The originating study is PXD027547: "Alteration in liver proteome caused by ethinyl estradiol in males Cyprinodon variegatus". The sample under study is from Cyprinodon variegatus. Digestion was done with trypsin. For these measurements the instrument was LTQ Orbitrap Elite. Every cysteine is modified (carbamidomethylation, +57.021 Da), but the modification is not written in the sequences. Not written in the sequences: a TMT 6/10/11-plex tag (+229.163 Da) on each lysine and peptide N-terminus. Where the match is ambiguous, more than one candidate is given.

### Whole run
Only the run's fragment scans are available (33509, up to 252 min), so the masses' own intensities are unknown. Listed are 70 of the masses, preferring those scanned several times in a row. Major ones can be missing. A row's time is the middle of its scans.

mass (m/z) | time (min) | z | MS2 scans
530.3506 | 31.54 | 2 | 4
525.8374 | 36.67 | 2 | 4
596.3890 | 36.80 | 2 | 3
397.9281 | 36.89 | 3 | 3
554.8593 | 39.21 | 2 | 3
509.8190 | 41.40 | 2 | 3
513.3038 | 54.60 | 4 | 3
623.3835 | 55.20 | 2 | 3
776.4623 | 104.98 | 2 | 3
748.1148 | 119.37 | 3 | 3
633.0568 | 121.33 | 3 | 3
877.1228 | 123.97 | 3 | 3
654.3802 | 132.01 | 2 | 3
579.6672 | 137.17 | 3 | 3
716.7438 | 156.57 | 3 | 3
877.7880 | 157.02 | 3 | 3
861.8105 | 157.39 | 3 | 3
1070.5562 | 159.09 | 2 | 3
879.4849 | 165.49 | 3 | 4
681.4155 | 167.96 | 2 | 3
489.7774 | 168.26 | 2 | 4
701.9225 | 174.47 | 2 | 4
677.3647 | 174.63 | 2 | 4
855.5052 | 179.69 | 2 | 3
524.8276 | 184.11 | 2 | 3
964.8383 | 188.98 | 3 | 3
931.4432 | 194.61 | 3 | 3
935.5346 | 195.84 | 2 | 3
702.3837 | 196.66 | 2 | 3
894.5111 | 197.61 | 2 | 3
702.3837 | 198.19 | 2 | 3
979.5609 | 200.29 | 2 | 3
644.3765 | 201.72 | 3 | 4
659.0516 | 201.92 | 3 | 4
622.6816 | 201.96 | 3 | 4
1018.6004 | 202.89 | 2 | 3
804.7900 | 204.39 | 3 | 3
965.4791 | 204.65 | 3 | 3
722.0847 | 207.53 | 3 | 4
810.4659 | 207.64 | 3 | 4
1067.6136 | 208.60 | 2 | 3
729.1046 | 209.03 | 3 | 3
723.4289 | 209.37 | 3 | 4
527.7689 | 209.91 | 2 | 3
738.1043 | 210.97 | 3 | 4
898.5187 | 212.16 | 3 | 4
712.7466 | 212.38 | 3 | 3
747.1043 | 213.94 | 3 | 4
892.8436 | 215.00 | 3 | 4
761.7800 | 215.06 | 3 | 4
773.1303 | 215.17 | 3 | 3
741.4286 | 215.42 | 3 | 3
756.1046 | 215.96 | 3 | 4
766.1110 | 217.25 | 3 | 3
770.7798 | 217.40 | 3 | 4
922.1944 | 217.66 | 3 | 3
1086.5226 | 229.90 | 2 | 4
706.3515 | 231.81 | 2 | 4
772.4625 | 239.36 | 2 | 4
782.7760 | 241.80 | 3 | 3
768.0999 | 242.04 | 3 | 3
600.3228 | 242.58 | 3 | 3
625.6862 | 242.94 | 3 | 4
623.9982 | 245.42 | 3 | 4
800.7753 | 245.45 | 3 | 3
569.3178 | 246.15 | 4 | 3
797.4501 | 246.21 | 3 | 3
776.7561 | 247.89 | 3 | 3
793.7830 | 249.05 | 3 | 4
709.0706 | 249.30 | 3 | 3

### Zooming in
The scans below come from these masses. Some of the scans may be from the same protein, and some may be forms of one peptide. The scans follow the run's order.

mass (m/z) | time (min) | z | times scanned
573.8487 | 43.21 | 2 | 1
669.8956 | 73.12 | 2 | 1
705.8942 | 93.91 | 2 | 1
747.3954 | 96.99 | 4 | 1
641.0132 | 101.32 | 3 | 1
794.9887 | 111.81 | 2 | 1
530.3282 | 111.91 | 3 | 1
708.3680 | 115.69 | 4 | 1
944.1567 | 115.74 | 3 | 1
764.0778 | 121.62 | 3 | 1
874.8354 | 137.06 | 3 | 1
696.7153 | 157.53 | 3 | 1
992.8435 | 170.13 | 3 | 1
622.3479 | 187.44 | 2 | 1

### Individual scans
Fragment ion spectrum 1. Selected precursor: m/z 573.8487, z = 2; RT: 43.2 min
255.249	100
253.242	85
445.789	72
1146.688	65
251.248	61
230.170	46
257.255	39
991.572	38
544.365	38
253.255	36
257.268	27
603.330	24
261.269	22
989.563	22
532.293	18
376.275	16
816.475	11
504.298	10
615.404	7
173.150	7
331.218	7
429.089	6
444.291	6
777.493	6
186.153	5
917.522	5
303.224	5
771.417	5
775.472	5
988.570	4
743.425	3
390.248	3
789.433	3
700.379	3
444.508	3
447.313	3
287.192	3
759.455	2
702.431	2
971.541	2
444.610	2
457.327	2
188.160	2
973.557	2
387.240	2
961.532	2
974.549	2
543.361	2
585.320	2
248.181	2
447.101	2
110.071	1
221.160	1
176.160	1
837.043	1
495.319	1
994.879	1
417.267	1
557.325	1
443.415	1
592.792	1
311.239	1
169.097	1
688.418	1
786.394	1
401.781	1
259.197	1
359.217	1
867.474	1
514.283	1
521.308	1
Peptide call: TGGSAPAK (99%)
From: High mobility group protein B1-like (A0A3Q2CZM1)
What each peak is: precursor 1146.688 | intact tag 230.170 | y3 544.365 | b5 603.330 | b4 532.293 | y1 376.275 | y7 816.475 | a4 504.298 | y4 615.404 | b1 331.218 | a1 303.224 | b7 771.417 | a7 743.425 | b6 700.379 | y2 447.313 | y6 759.455 | y5 702.431 | b5-18 585.320 | a3 417.267 | b4-18 514.283

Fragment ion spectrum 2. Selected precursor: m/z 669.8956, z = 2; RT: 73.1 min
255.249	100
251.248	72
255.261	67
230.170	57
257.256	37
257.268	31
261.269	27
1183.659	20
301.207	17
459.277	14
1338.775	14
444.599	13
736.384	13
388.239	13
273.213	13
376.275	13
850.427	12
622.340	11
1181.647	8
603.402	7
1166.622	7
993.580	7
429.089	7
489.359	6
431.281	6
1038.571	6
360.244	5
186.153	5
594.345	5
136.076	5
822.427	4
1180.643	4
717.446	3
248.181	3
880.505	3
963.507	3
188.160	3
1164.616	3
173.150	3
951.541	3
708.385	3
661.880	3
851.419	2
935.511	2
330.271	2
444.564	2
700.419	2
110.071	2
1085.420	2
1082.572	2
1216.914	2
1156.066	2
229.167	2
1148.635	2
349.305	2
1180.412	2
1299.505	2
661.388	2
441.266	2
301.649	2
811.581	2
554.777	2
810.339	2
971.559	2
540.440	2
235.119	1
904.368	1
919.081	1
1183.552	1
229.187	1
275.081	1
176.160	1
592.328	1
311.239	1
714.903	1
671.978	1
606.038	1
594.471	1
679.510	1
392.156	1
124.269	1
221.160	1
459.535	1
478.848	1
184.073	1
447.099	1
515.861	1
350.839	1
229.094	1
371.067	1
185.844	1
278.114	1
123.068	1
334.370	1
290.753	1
Peptide call: ASAYNNLK (99%)
From: V-type proton ATPase subunit C (ATP6V1C1, A0A3Q2EJK6)
What each peak is: intact tag 230.170 | b1 301.207 | b3 459.277 | precursor 1338.775 | b5 736.384 | b2 388.239 | a1 273.213 | y1 376.275 | b6 850.427 | b4 622.340 | y3 603.402 | y2 489.359 | a3 431.281 | y7 1038.571 | a2 360.244 | a4 594.345 | Imm-Y 136.076 | a6 822.427 | y4 717.446 | y5 880.505 | b7 963.507 | y6 951.541 | a5 708.385 | a7 935.511 | y4-17 700.419 | b3-18 441.266 | int YNN 392.156

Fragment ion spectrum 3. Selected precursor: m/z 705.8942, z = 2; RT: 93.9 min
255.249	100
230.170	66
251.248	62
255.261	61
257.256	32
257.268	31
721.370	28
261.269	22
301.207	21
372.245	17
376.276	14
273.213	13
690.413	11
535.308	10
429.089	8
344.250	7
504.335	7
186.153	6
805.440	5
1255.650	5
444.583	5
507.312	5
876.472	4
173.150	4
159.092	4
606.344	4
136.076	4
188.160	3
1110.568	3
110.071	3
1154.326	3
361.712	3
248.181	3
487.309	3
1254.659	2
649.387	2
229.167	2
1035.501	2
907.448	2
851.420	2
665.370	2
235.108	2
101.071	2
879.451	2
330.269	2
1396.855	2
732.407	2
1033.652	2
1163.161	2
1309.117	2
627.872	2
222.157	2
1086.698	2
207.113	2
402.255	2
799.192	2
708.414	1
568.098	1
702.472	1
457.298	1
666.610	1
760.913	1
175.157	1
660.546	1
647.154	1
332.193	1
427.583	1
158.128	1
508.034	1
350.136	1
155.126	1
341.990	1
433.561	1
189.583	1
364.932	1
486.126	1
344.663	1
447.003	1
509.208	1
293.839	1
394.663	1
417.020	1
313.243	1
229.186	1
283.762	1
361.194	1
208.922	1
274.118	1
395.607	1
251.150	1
Peptide call: AAYADWQK (99%)
From: V-type proton ATPase subunit C (ATP6V1C1, A0A3Q2EJK6)
What each peak is: intact tag 230.170 | b5 721.370 | b1 301.207 | b2 372.245 | y1 376.276 | a1 273.213 | y3 690.413 | b3 535.308 | a2 344.250 | y2 504.335 | y4 805.440 | a3 507.312 | y5 876.472 | Imm-W 159.092 | b4 606.344 | Imm-Y 136.076 | y7 1110.568 | y2-17 487.309 | b7 1035.501 | b6 907.448 | Imm-Q 101.071 | a6 879.451 | int YAD 350.136

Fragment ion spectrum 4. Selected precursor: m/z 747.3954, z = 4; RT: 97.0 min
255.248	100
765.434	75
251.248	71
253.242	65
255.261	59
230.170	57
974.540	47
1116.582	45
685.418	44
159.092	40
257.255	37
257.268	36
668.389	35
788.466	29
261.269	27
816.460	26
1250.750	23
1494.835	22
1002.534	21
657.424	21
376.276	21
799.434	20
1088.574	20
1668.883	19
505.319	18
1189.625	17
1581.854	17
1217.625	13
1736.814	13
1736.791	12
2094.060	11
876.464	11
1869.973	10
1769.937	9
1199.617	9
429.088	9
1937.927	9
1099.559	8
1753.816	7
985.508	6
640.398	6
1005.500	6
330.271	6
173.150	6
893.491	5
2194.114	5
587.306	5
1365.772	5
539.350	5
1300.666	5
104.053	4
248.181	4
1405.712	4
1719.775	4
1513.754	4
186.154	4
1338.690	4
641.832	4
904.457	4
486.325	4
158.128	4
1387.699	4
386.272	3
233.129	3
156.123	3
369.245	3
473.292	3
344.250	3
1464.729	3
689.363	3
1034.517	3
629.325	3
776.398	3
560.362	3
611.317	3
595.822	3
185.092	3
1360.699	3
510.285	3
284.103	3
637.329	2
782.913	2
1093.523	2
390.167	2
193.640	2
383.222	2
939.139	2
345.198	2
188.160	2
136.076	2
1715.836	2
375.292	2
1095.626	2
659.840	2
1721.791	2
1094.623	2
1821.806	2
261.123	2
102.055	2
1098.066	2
Peptide call: RLGEMWNTTSSEDKQPYEK (99%)
From: High mobility group protein B1-like (A0A3Q2CZM1)
What each peak is: y4 765.434 | intact tag 230.170 | a6 974.540 | b7 1116.582 | b4 685.418 | Imm-W 159.092 | y3 668.389 | a5 788.466 | b5 816.460 | y6 1250.750 | y8 1494.835 | b6 1002.534 | a4 657.424 | y1 376.276 | b5-17 799.434 | y10 1668.883 | y2 505.319 | y9 1581.854 | b8 1217.625 | b13 1736.814 | b14 2094.060 | y5-17 876.464 | y11 1769.937 | b8-18 1199.617 | b7-17 1099.559 | b6-17 985.508 | y5 893.491 | y7 1365.772 | b3-17 539.350 | b9-18 1300.666 | Imm-M 104.053 | b10 1405.712 | b13-17 1719.775 | int KQ 486.325 | b10-18 1387.699 | b1 386.272 | int PY-28 233.129 | int DK 473.292 | int SEDK 689.363 | y9-17^2+ 782.913 | int PYE 390.167 | b1^2+ 193.640 | y4^2+ 383.222 | Imm-Y 136.076 | b9^2+ 659.840 | int PY 261.123 | Imm-E 102.055

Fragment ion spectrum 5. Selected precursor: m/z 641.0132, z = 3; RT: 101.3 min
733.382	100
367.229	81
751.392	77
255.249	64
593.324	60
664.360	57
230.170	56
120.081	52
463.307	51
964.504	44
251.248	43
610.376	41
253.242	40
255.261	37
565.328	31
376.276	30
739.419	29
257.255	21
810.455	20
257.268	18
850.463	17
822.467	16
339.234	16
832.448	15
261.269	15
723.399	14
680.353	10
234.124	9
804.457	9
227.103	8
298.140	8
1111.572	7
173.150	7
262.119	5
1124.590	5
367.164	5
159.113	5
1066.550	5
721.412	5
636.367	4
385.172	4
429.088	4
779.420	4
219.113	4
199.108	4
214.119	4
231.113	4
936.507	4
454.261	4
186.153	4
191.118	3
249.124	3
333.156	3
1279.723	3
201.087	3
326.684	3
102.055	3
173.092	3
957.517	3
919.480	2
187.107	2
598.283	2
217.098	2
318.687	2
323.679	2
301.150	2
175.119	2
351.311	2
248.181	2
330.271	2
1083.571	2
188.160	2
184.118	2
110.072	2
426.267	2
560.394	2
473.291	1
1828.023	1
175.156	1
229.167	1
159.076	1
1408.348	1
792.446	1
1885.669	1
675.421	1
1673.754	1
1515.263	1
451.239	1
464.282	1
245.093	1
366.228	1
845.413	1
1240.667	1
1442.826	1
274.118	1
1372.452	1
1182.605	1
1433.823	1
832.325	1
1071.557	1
Peptide call: HPEASVNFAEFSK (99%)
From: High mobility group protein B1-like (A0A3Q2CZM1)
What each peak is: b5-18 733.382 | b1 367.229 | b5 751.392 | b3 593.324 | b4 664.360 | intact tag 230.170 | Imm-F 120.081 | y2 463.307 | b7 964.504 | y3 610.376 | a3 565.328 | y1 376.276 | y4 739.419 | y5 810.455 | b6 850.463 | a6 822.467 | a1 339.234 | b6-18 832.448 | a5 723.399 | int NF-28 234.124 | int PE 227.103 | int PEA 298.140 | b8 1111.572 | int NF 262.119 | int SV-28 159.113 | y4-18 721.412 | a4 636.367 | int PEAS 385.172 | int FA 219.113 | int PE-28 199.108 | int VN 214.119 | a7 936.507 | int FA-28 191.118 | int NFA 333.156 | int EA 201.087 | Imm-E 102.055 | int EA-28 173.092 | y6 957.517 | int SV 187.107 | int PEASVN 598.283 | b4-18^2+ 323.679 | int SVN 301.150 | a8 1083.571 | b1^2+ 184.118 | Imm-H 110.072 | int AS 159.076 | y5-18 792.446 | b2 464.282 | b9 1182.605 | y7 1071.557

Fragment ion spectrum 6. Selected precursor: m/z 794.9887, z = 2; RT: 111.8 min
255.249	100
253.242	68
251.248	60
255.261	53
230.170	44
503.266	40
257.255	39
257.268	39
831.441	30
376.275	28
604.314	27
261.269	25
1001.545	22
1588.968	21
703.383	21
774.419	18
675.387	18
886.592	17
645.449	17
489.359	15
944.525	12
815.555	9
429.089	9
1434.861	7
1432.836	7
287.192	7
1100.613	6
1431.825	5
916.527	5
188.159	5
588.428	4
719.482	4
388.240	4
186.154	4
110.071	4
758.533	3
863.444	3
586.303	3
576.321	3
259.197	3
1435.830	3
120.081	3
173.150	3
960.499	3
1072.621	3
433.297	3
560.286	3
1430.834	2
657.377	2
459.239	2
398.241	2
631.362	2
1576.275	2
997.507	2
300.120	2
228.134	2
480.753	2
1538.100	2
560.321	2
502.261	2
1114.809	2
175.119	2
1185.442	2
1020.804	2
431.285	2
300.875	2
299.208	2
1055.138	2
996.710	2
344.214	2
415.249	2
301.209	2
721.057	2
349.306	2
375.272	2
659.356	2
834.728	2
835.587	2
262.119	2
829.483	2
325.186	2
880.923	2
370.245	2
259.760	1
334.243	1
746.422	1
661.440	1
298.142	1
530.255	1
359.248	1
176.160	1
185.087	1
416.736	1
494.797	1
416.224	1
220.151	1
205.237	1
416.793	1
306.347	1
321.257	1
Peptide call: GTDTVAGIGVIK (99%)
From: Nicotinamide phosphoribosyltransferase (A0A3Q2C6D6)
What each peak is: intact tag 230.170 | b3 503.266 | b7 831.441 | y1 376.275 | b4 604.314 | b9 1001.545 | precursor 1588.968 | b5 703.383 | b6 774.419 | a5 675.387 | y7 886.592 | y4 645.449 | y2 489.359 | b8 944.525 | y6 815.555 | b1 287.192 | b10 1100.613 | a8 916.527 | y3 588.428 | b2 388.240 | y5 758.533 | b4-18 586.303 | a4 576.321 | a1 259.197 | a10 1072.621 | int VAG 228.134 | a6 746.422 | y1-17 359.248

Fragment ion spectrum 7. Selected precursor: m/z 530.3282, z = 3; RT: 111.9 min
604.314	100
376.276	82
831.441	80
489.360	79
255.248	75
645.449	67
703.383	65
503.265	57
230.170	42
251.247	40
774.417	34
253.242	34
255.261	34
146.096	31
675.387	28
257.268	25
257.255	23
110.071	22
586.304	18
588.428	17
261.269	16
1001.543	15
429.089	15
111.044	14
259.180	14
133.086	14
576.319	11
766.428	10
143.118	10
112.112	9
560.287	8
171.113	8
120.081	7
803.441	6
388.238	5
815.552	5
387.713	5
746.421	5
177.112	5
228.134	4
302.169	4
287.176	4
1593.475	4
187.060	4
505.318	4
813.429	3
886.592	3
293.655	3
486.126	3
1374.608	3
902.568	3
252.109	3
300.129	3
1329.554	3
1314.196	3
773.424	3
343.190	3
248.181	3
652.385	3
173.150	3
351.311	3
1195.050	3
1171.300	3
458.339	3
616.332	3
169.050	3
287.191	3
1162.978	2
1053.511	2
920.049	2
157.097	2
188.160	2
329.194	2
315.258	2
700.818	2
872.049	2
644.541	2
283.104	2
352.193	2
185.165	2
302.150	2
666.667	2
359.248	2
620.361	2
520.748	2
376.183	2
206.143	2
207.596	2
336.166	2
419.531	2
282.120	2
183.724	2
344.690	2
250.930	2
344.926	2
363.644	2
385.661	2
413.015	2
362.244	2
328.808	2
Same neutral mass as scan 6, in a different charge state and at about the same time. Shared peaks include that scan's b7, b9, y1, y2, y3, y4, y6 and y7.
Peptide call: GTDTVAGIGVIK (99%)
From: Nicotinamide phosphoribosyltransferase (A0A3Q2C6D6)
What each peak is: b4 604.314 | y1 376.276 | b7 831.441 | y2 489.360 | y4 645.449 | b5 703.383 | b3 503.265 | intact tag 230.170 | b6 774.417 | a5 675.387 | b4-18 586.304 | y3 588.428 | b9 1001.543 | a4 576.319 | int VA-28 143.118 | int VA 171.113 | a7 803.441 | b2 388.238 | y6 815.552 | a6 746.421 | int VAG 228.134 | b7-18 813.429 | y7 886.592 | b1 287.191 | int GV 157.097 | y1-17 359.248

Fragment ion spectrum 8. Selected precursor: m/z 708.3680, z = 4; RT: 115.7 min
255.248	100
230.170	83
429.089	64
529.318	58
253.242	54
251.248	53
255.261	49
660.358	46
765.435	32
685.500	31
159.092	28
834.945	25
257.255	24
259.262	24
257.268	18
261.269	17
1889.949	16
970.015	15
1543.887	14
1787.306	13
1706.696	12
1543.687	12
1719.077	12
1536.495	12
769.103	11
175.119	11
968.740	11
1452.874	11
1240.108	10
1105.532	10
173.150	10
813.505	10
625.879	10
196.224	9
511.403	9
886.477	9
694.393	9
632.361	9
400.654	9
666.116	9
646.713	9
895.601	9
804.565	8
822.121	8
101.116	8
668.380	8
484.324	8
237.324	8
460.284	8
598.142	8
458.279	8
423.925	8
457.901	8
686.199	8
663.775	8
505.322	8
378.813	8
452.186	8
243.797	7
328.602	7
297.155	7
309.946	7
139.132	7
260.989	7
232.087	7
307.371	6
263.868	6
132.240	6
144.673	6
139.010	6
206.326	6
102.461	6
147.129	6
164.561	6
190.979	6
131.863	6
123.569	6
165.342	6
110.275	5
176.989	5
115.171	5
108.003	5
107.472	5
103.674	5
Against scan 4, this peptide measures about 156.11 Da lighter. The peaks in common include that scan's y2, y3 and y4. Shifted by that mass: that scan's b4 to 529.318 (b3 here), b5 to 660.358 (b4 here).
Peptide call: LGEMWNTTSSEDKQPYEK (90%)
From: High mobility group protein B1-like (A0A3Q2CZM1)
What each peak is: intact tag 230.170 | b3 529.318 | b4 660.358 | y4 765.435 | Imm-W 159.092 | y10^2+ 834.945 | y6^2+ 625.879 | a4 632.361 | y3 668.380 | y2 505.322

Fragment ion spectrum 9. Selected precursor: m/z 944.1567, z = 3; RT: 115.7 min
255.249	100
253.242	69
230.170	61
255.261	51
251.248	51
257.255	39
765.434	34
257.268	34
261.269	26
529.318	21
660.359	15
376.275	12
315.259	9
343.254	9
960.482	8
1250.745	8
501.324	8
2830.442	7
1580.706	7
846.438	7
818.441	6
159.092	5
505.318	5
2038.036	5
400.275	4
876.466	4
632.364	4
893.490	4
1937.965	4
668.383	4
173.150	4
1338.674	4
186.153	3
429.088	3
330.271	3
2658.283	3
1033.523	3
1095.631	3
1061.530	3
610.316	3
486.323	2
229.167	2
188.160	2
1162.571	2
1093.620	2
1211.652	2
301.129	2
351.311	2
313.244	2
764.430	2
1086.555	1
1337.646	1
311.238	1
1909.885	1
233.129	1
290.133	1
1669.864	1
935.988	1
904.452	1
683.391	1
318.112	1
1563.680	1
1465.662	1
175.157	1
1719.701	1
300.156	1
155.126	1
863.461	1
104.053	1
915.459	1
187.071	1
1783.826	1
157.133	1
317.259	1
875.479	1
Same neutral mass as scan 8, at another charge and at about the same time. Shared peaks include scan 8's b3, b4, y2, y3 and y4.
Peptide call: LGEMWNTTSSEDKQPYEK (99%)
From: High mobility group protein B1-like (A0A3Q2CZM1)
What each peak is: intact tag 230.170 | y4 765.434 | b3 529.318 | b4 660.359 | y1 376.275 | a1 315.259 | b1 343.254 | b6 960.482 | y6 1250.745 | a3 501.324 | precursor 2830.442 | b12 1580.706 | b5 846.438 | a5 818.441 | Imm-W 159.092 | y2 505.318 | b2 400.275 | y5-17 876.466 | a4 632.364 | y5 893.490 | b13 1937.965 | y3 668.383 | b14^2+ 1033.523 | b7 1061.530 | b8 1162.571 | int TTS 290.133 | y12^2+ 935.988 | y7^2+ 683.391 | int GEM 318.112 | b12-17 1563.680 | Imm-M 104.053 | y5-18 875.479

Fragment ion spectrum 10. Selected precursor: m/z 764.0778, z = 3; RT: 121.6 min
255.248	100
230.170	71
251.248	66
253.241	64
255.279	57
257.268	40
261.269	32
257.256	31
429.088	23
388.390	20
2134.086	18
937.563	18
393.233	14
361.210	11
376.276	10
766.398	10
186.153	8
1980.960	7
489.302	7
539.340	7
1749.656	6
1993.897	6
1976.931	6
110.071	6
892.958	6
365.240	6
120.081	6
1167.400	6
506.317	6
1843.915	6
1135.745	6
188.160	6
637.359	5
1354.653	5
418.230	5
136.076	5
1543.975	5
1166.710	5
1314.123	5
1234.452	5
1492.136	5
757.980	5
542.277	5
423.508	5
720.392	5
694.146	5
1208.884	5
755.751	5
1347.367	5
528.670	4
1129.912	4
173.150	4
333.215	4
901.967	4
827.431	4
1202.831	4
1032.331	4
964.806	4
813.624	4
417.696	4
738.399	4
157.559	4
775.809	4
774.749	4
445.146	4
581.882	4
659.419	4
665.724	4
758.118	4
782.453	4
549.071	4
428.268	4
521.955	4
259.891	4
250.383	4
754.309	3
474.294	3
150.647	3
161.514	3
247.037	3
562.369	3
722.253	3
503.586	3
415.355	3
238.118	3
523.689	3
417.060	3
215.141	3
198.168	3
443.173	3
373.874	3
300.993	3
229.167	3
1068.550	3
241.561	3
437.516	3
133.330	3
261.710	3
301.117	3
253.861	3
Peptide call: YLMETSGNLDRLEYK (90%)
From: Nicotinamide phosphoribosyltransferase (A0A3Q2C6D6)
What each peak is: intact tag 230.170 | y5 937.563 | b1 393.233 | y1 376.276 | b4 766.398 | y2 539.340 | y13^2+ 892.958 | a1 365.240 | b2 506.317 | b3 637.359 | Imm-Y 136.076 | y12^2+ 827.431

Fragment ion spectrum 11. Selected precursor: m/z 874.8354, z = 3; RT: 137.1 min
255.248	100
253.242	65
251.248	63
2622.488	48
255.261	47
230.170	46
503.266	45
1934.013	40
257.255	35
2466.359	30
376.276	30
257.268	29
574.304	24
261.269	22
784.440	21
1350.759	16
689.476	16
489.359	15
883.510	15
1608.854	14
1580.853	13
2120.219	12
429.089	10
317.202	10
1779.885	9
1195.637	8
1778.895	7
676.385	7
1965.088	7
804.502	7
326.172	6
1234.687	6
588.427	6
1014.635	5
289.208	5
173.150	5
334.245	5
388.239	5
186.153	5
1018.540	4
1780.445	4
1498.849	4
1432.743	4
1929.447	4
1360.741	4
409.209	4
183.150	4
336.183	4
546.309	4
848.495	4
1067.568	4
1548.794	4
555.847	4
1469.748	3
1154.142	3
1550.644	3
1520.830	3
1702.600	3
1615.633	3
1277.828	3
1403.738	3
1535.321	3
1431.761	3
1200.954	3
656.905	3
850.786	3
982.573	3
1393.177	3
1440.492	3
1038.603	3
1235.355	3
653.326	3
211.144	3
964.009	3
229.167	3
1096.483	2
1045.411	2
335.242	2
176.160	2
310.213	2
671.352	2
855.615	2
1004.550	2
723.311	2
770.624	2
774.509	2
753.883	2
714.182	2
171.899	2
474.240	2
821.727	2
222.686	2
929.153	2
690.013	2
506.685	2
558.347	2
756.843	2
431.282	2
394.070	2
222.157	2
Peptide call: SADAPLVVRPDSGNPLDTVLK (99%)
From: Nicotinamide phosphoribosyltransferase (A0A3Q2C6D6)
What each peak is: precursor 2622.488 | intact tag 230.170 | b3 503.266 | b17 1934.013 | y1 376.276 | b4 574.304 | b6 784.440 | b11 1350.759 | y4 689.476 | y2 489.359 | b7 883.510 | b14 1608.854 | a14 1580.853 | y18 2120.219 | b1 317.202 | y5 804.502 | int PLD 326.172 | y3 588.427 | y7 1014.635 | a1 289.208 | b2 388.239 | a4 546.309 | b19^2+ 1067.568 | b8 982.573 | int PLV 310.213 | b5 671.352

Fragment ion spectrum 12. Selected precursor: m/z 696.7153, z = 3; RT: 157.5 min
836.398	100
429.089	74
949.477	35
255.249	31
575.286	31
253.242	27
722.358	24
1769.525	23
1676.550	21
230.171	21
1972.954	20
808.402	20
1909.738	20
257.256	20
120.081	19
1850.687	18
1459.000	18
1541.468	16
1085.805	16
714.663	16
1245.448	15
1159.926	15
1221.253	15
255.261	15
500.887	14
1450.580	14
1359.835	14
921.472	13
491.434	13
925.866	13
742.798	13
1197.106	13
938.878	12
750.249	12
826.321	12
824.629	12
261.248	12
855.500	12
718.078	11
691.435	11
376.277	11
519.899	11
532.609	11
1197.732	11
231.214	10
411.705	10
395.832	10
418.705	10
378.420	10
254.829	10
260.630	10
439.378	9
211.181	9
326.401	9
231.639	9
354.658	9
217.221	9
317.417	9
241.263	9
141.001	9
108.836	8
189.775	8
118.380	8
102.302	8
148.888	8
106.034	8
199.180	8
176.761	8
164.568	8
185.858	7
Peptide call: ETDFNILLATDSYK (90%)
From: Nicotinamide phosphoribosyltransferase (A0A3Q2C6D6)
What each peak is: b5 836.398 | b6 949.477 | b3 575.286 | b4 722.358 | intact tag 230.171 | a5 808.402 | Imm-F 120.081 | y1 376.277

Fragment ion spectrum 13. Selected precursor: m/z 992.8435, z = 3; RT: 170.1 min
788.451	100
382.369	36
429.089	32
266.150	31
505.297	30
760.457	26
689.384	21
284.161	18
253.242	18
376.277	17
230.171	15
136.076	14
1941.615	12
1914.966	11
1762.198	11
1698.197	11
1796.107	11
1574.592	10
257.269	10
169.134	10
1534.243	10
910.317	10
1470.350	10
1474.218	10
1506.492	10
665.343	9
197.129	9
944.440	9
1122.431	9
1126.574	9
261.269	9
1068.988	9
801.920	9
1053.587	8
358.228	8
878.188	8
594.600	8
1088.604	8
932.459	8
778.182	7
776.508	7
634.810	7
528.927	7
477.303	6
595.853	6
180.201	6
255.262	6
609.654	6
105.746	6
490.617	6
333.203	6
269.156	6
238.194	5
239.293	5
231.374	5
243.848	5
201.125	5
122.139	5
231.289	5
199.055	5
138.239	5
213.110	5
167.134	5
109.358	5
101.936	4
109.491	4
Peptide call: QFPSVPVSIVSDSYDIYNACEK (90%)
From: Nicotinamide phosphoribosyltransferase (A0A3Q2C6D6)
What each peak is: b5 788.451 | int PSV-18 266.150 | b2 505.297 | a5 760.457 | b4 689.384 | int PSV 284.161 | y1 376.277 | intact tag 230.171 | Imm-Y 136.076 | y3 665.343 | y14-18^2+ 944.440 | y7 1126.574 | b8-18 1053.587 | b1 358.228 | a2 477.303

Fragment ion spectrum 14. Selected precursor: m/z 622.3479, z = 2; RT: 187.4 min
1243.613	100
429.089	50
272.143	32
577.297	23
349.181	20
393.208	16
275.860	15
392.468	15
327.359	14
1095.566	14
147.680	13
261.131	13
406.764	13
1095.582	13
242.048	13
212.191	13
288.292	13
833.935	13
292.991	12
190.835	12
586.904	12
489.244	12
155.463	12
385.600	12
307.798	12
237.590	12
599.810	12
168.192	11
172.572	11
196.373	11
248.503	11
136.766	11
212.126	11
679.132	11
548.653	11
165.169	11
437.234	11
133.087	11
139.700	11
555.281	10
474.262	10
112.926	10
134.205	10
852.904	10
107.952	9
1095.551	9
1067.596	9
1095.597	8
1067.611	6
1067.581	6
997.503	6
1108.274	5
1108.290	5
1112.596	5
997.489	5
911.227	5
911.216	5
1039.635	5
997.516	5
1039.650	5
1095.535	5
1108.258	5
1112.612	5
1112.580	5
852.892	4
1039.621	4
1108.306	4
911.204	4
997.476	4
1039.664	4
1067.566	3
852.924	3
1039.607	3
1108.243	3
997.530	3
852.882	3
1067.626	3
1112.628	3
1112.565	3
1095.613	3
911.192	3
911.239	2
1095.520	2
Peptide call: none found

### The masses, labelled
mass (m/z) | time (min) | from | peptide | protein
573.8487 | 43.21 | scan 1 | TGGSAPAK | High mobility group protein B1-like (A0A3Q2CZM1)
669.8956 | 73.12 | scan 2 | ASAYNNLK | ATP6V1C1
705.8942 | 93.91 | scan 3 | AAYADWQK | ATP6V1C1
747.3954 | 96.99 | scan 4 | RLGEMWNTTSSEDKQPYEK | High mobility group protein B1-like (A0A3Q2CZM1)
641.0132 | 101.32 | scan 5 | HPEASVNFAEFSK | High mobility group protein B1-like (A0A3Q2CZM1)
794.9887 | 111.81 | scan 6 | GTDTVAGIGVIK | Nicotinamide phosphoribosyltransferase (A0A3Q2C6D6)
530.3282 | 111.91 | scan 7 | GTDTVAGIGVIK | Nicotinamide phosphoribosyltransferase (A0A3Q2C6D6)
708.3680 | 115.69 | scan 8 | LGEMWNTTSSEDKQPYEK | High mobility group protein B1-like (A0A3Q2CZM1)
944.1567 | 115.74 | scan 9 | LGEMWNTTSSEDKQPYEK | High mobility group protein B1-like (A0A3Q2CZM1)
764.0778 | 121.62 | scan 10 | YLMETSGNLDRLEYK | Nicotinamide phosphoribosyltransferase (A0A3Q2C6D6)
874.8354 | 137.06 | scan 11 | SADAPLVVRPDSGNPLDTVLK | Nicotinamide phosphoribosyltransferase (A0A3Q2C6D6)
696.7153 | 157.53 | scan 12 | ETDFNILLATDSYK | Nicotinamide phosphoribosyltransferase (A0A3Q2C6D6)
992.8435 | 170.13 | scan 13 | QFPSVPVSIVSDSYDIYNACEK | Nicotinamide phosphoribosyltransferase (A0A3Q2C6D6)
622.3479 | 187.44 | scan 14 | no label | -

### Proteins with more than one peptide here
- Scans 1, 4, 5, 8 and 9: 4 peptides of High mobility group protein B1-like (A0A3Q2CZM1). These scans cover residues 30-42, 127-145 and 167-174 of its 201 residues.
- Scans 2 and 3: 2 peptides of V-type proton ATPase subunit C (ATP6V1C1, A0A3Q2EJK6). These scans cover residues 140-147 and 192-199 of its 383 residues.
- Scans 6, 7, 10, 11, 12 and 13: 5 peptides of Nicotinamide phosphoribosyltransferase (A0A3Q2C6D6). These scans cover residues 5-18, 174-188, 216-227, 267-288 and 302-322 of its 491 residues.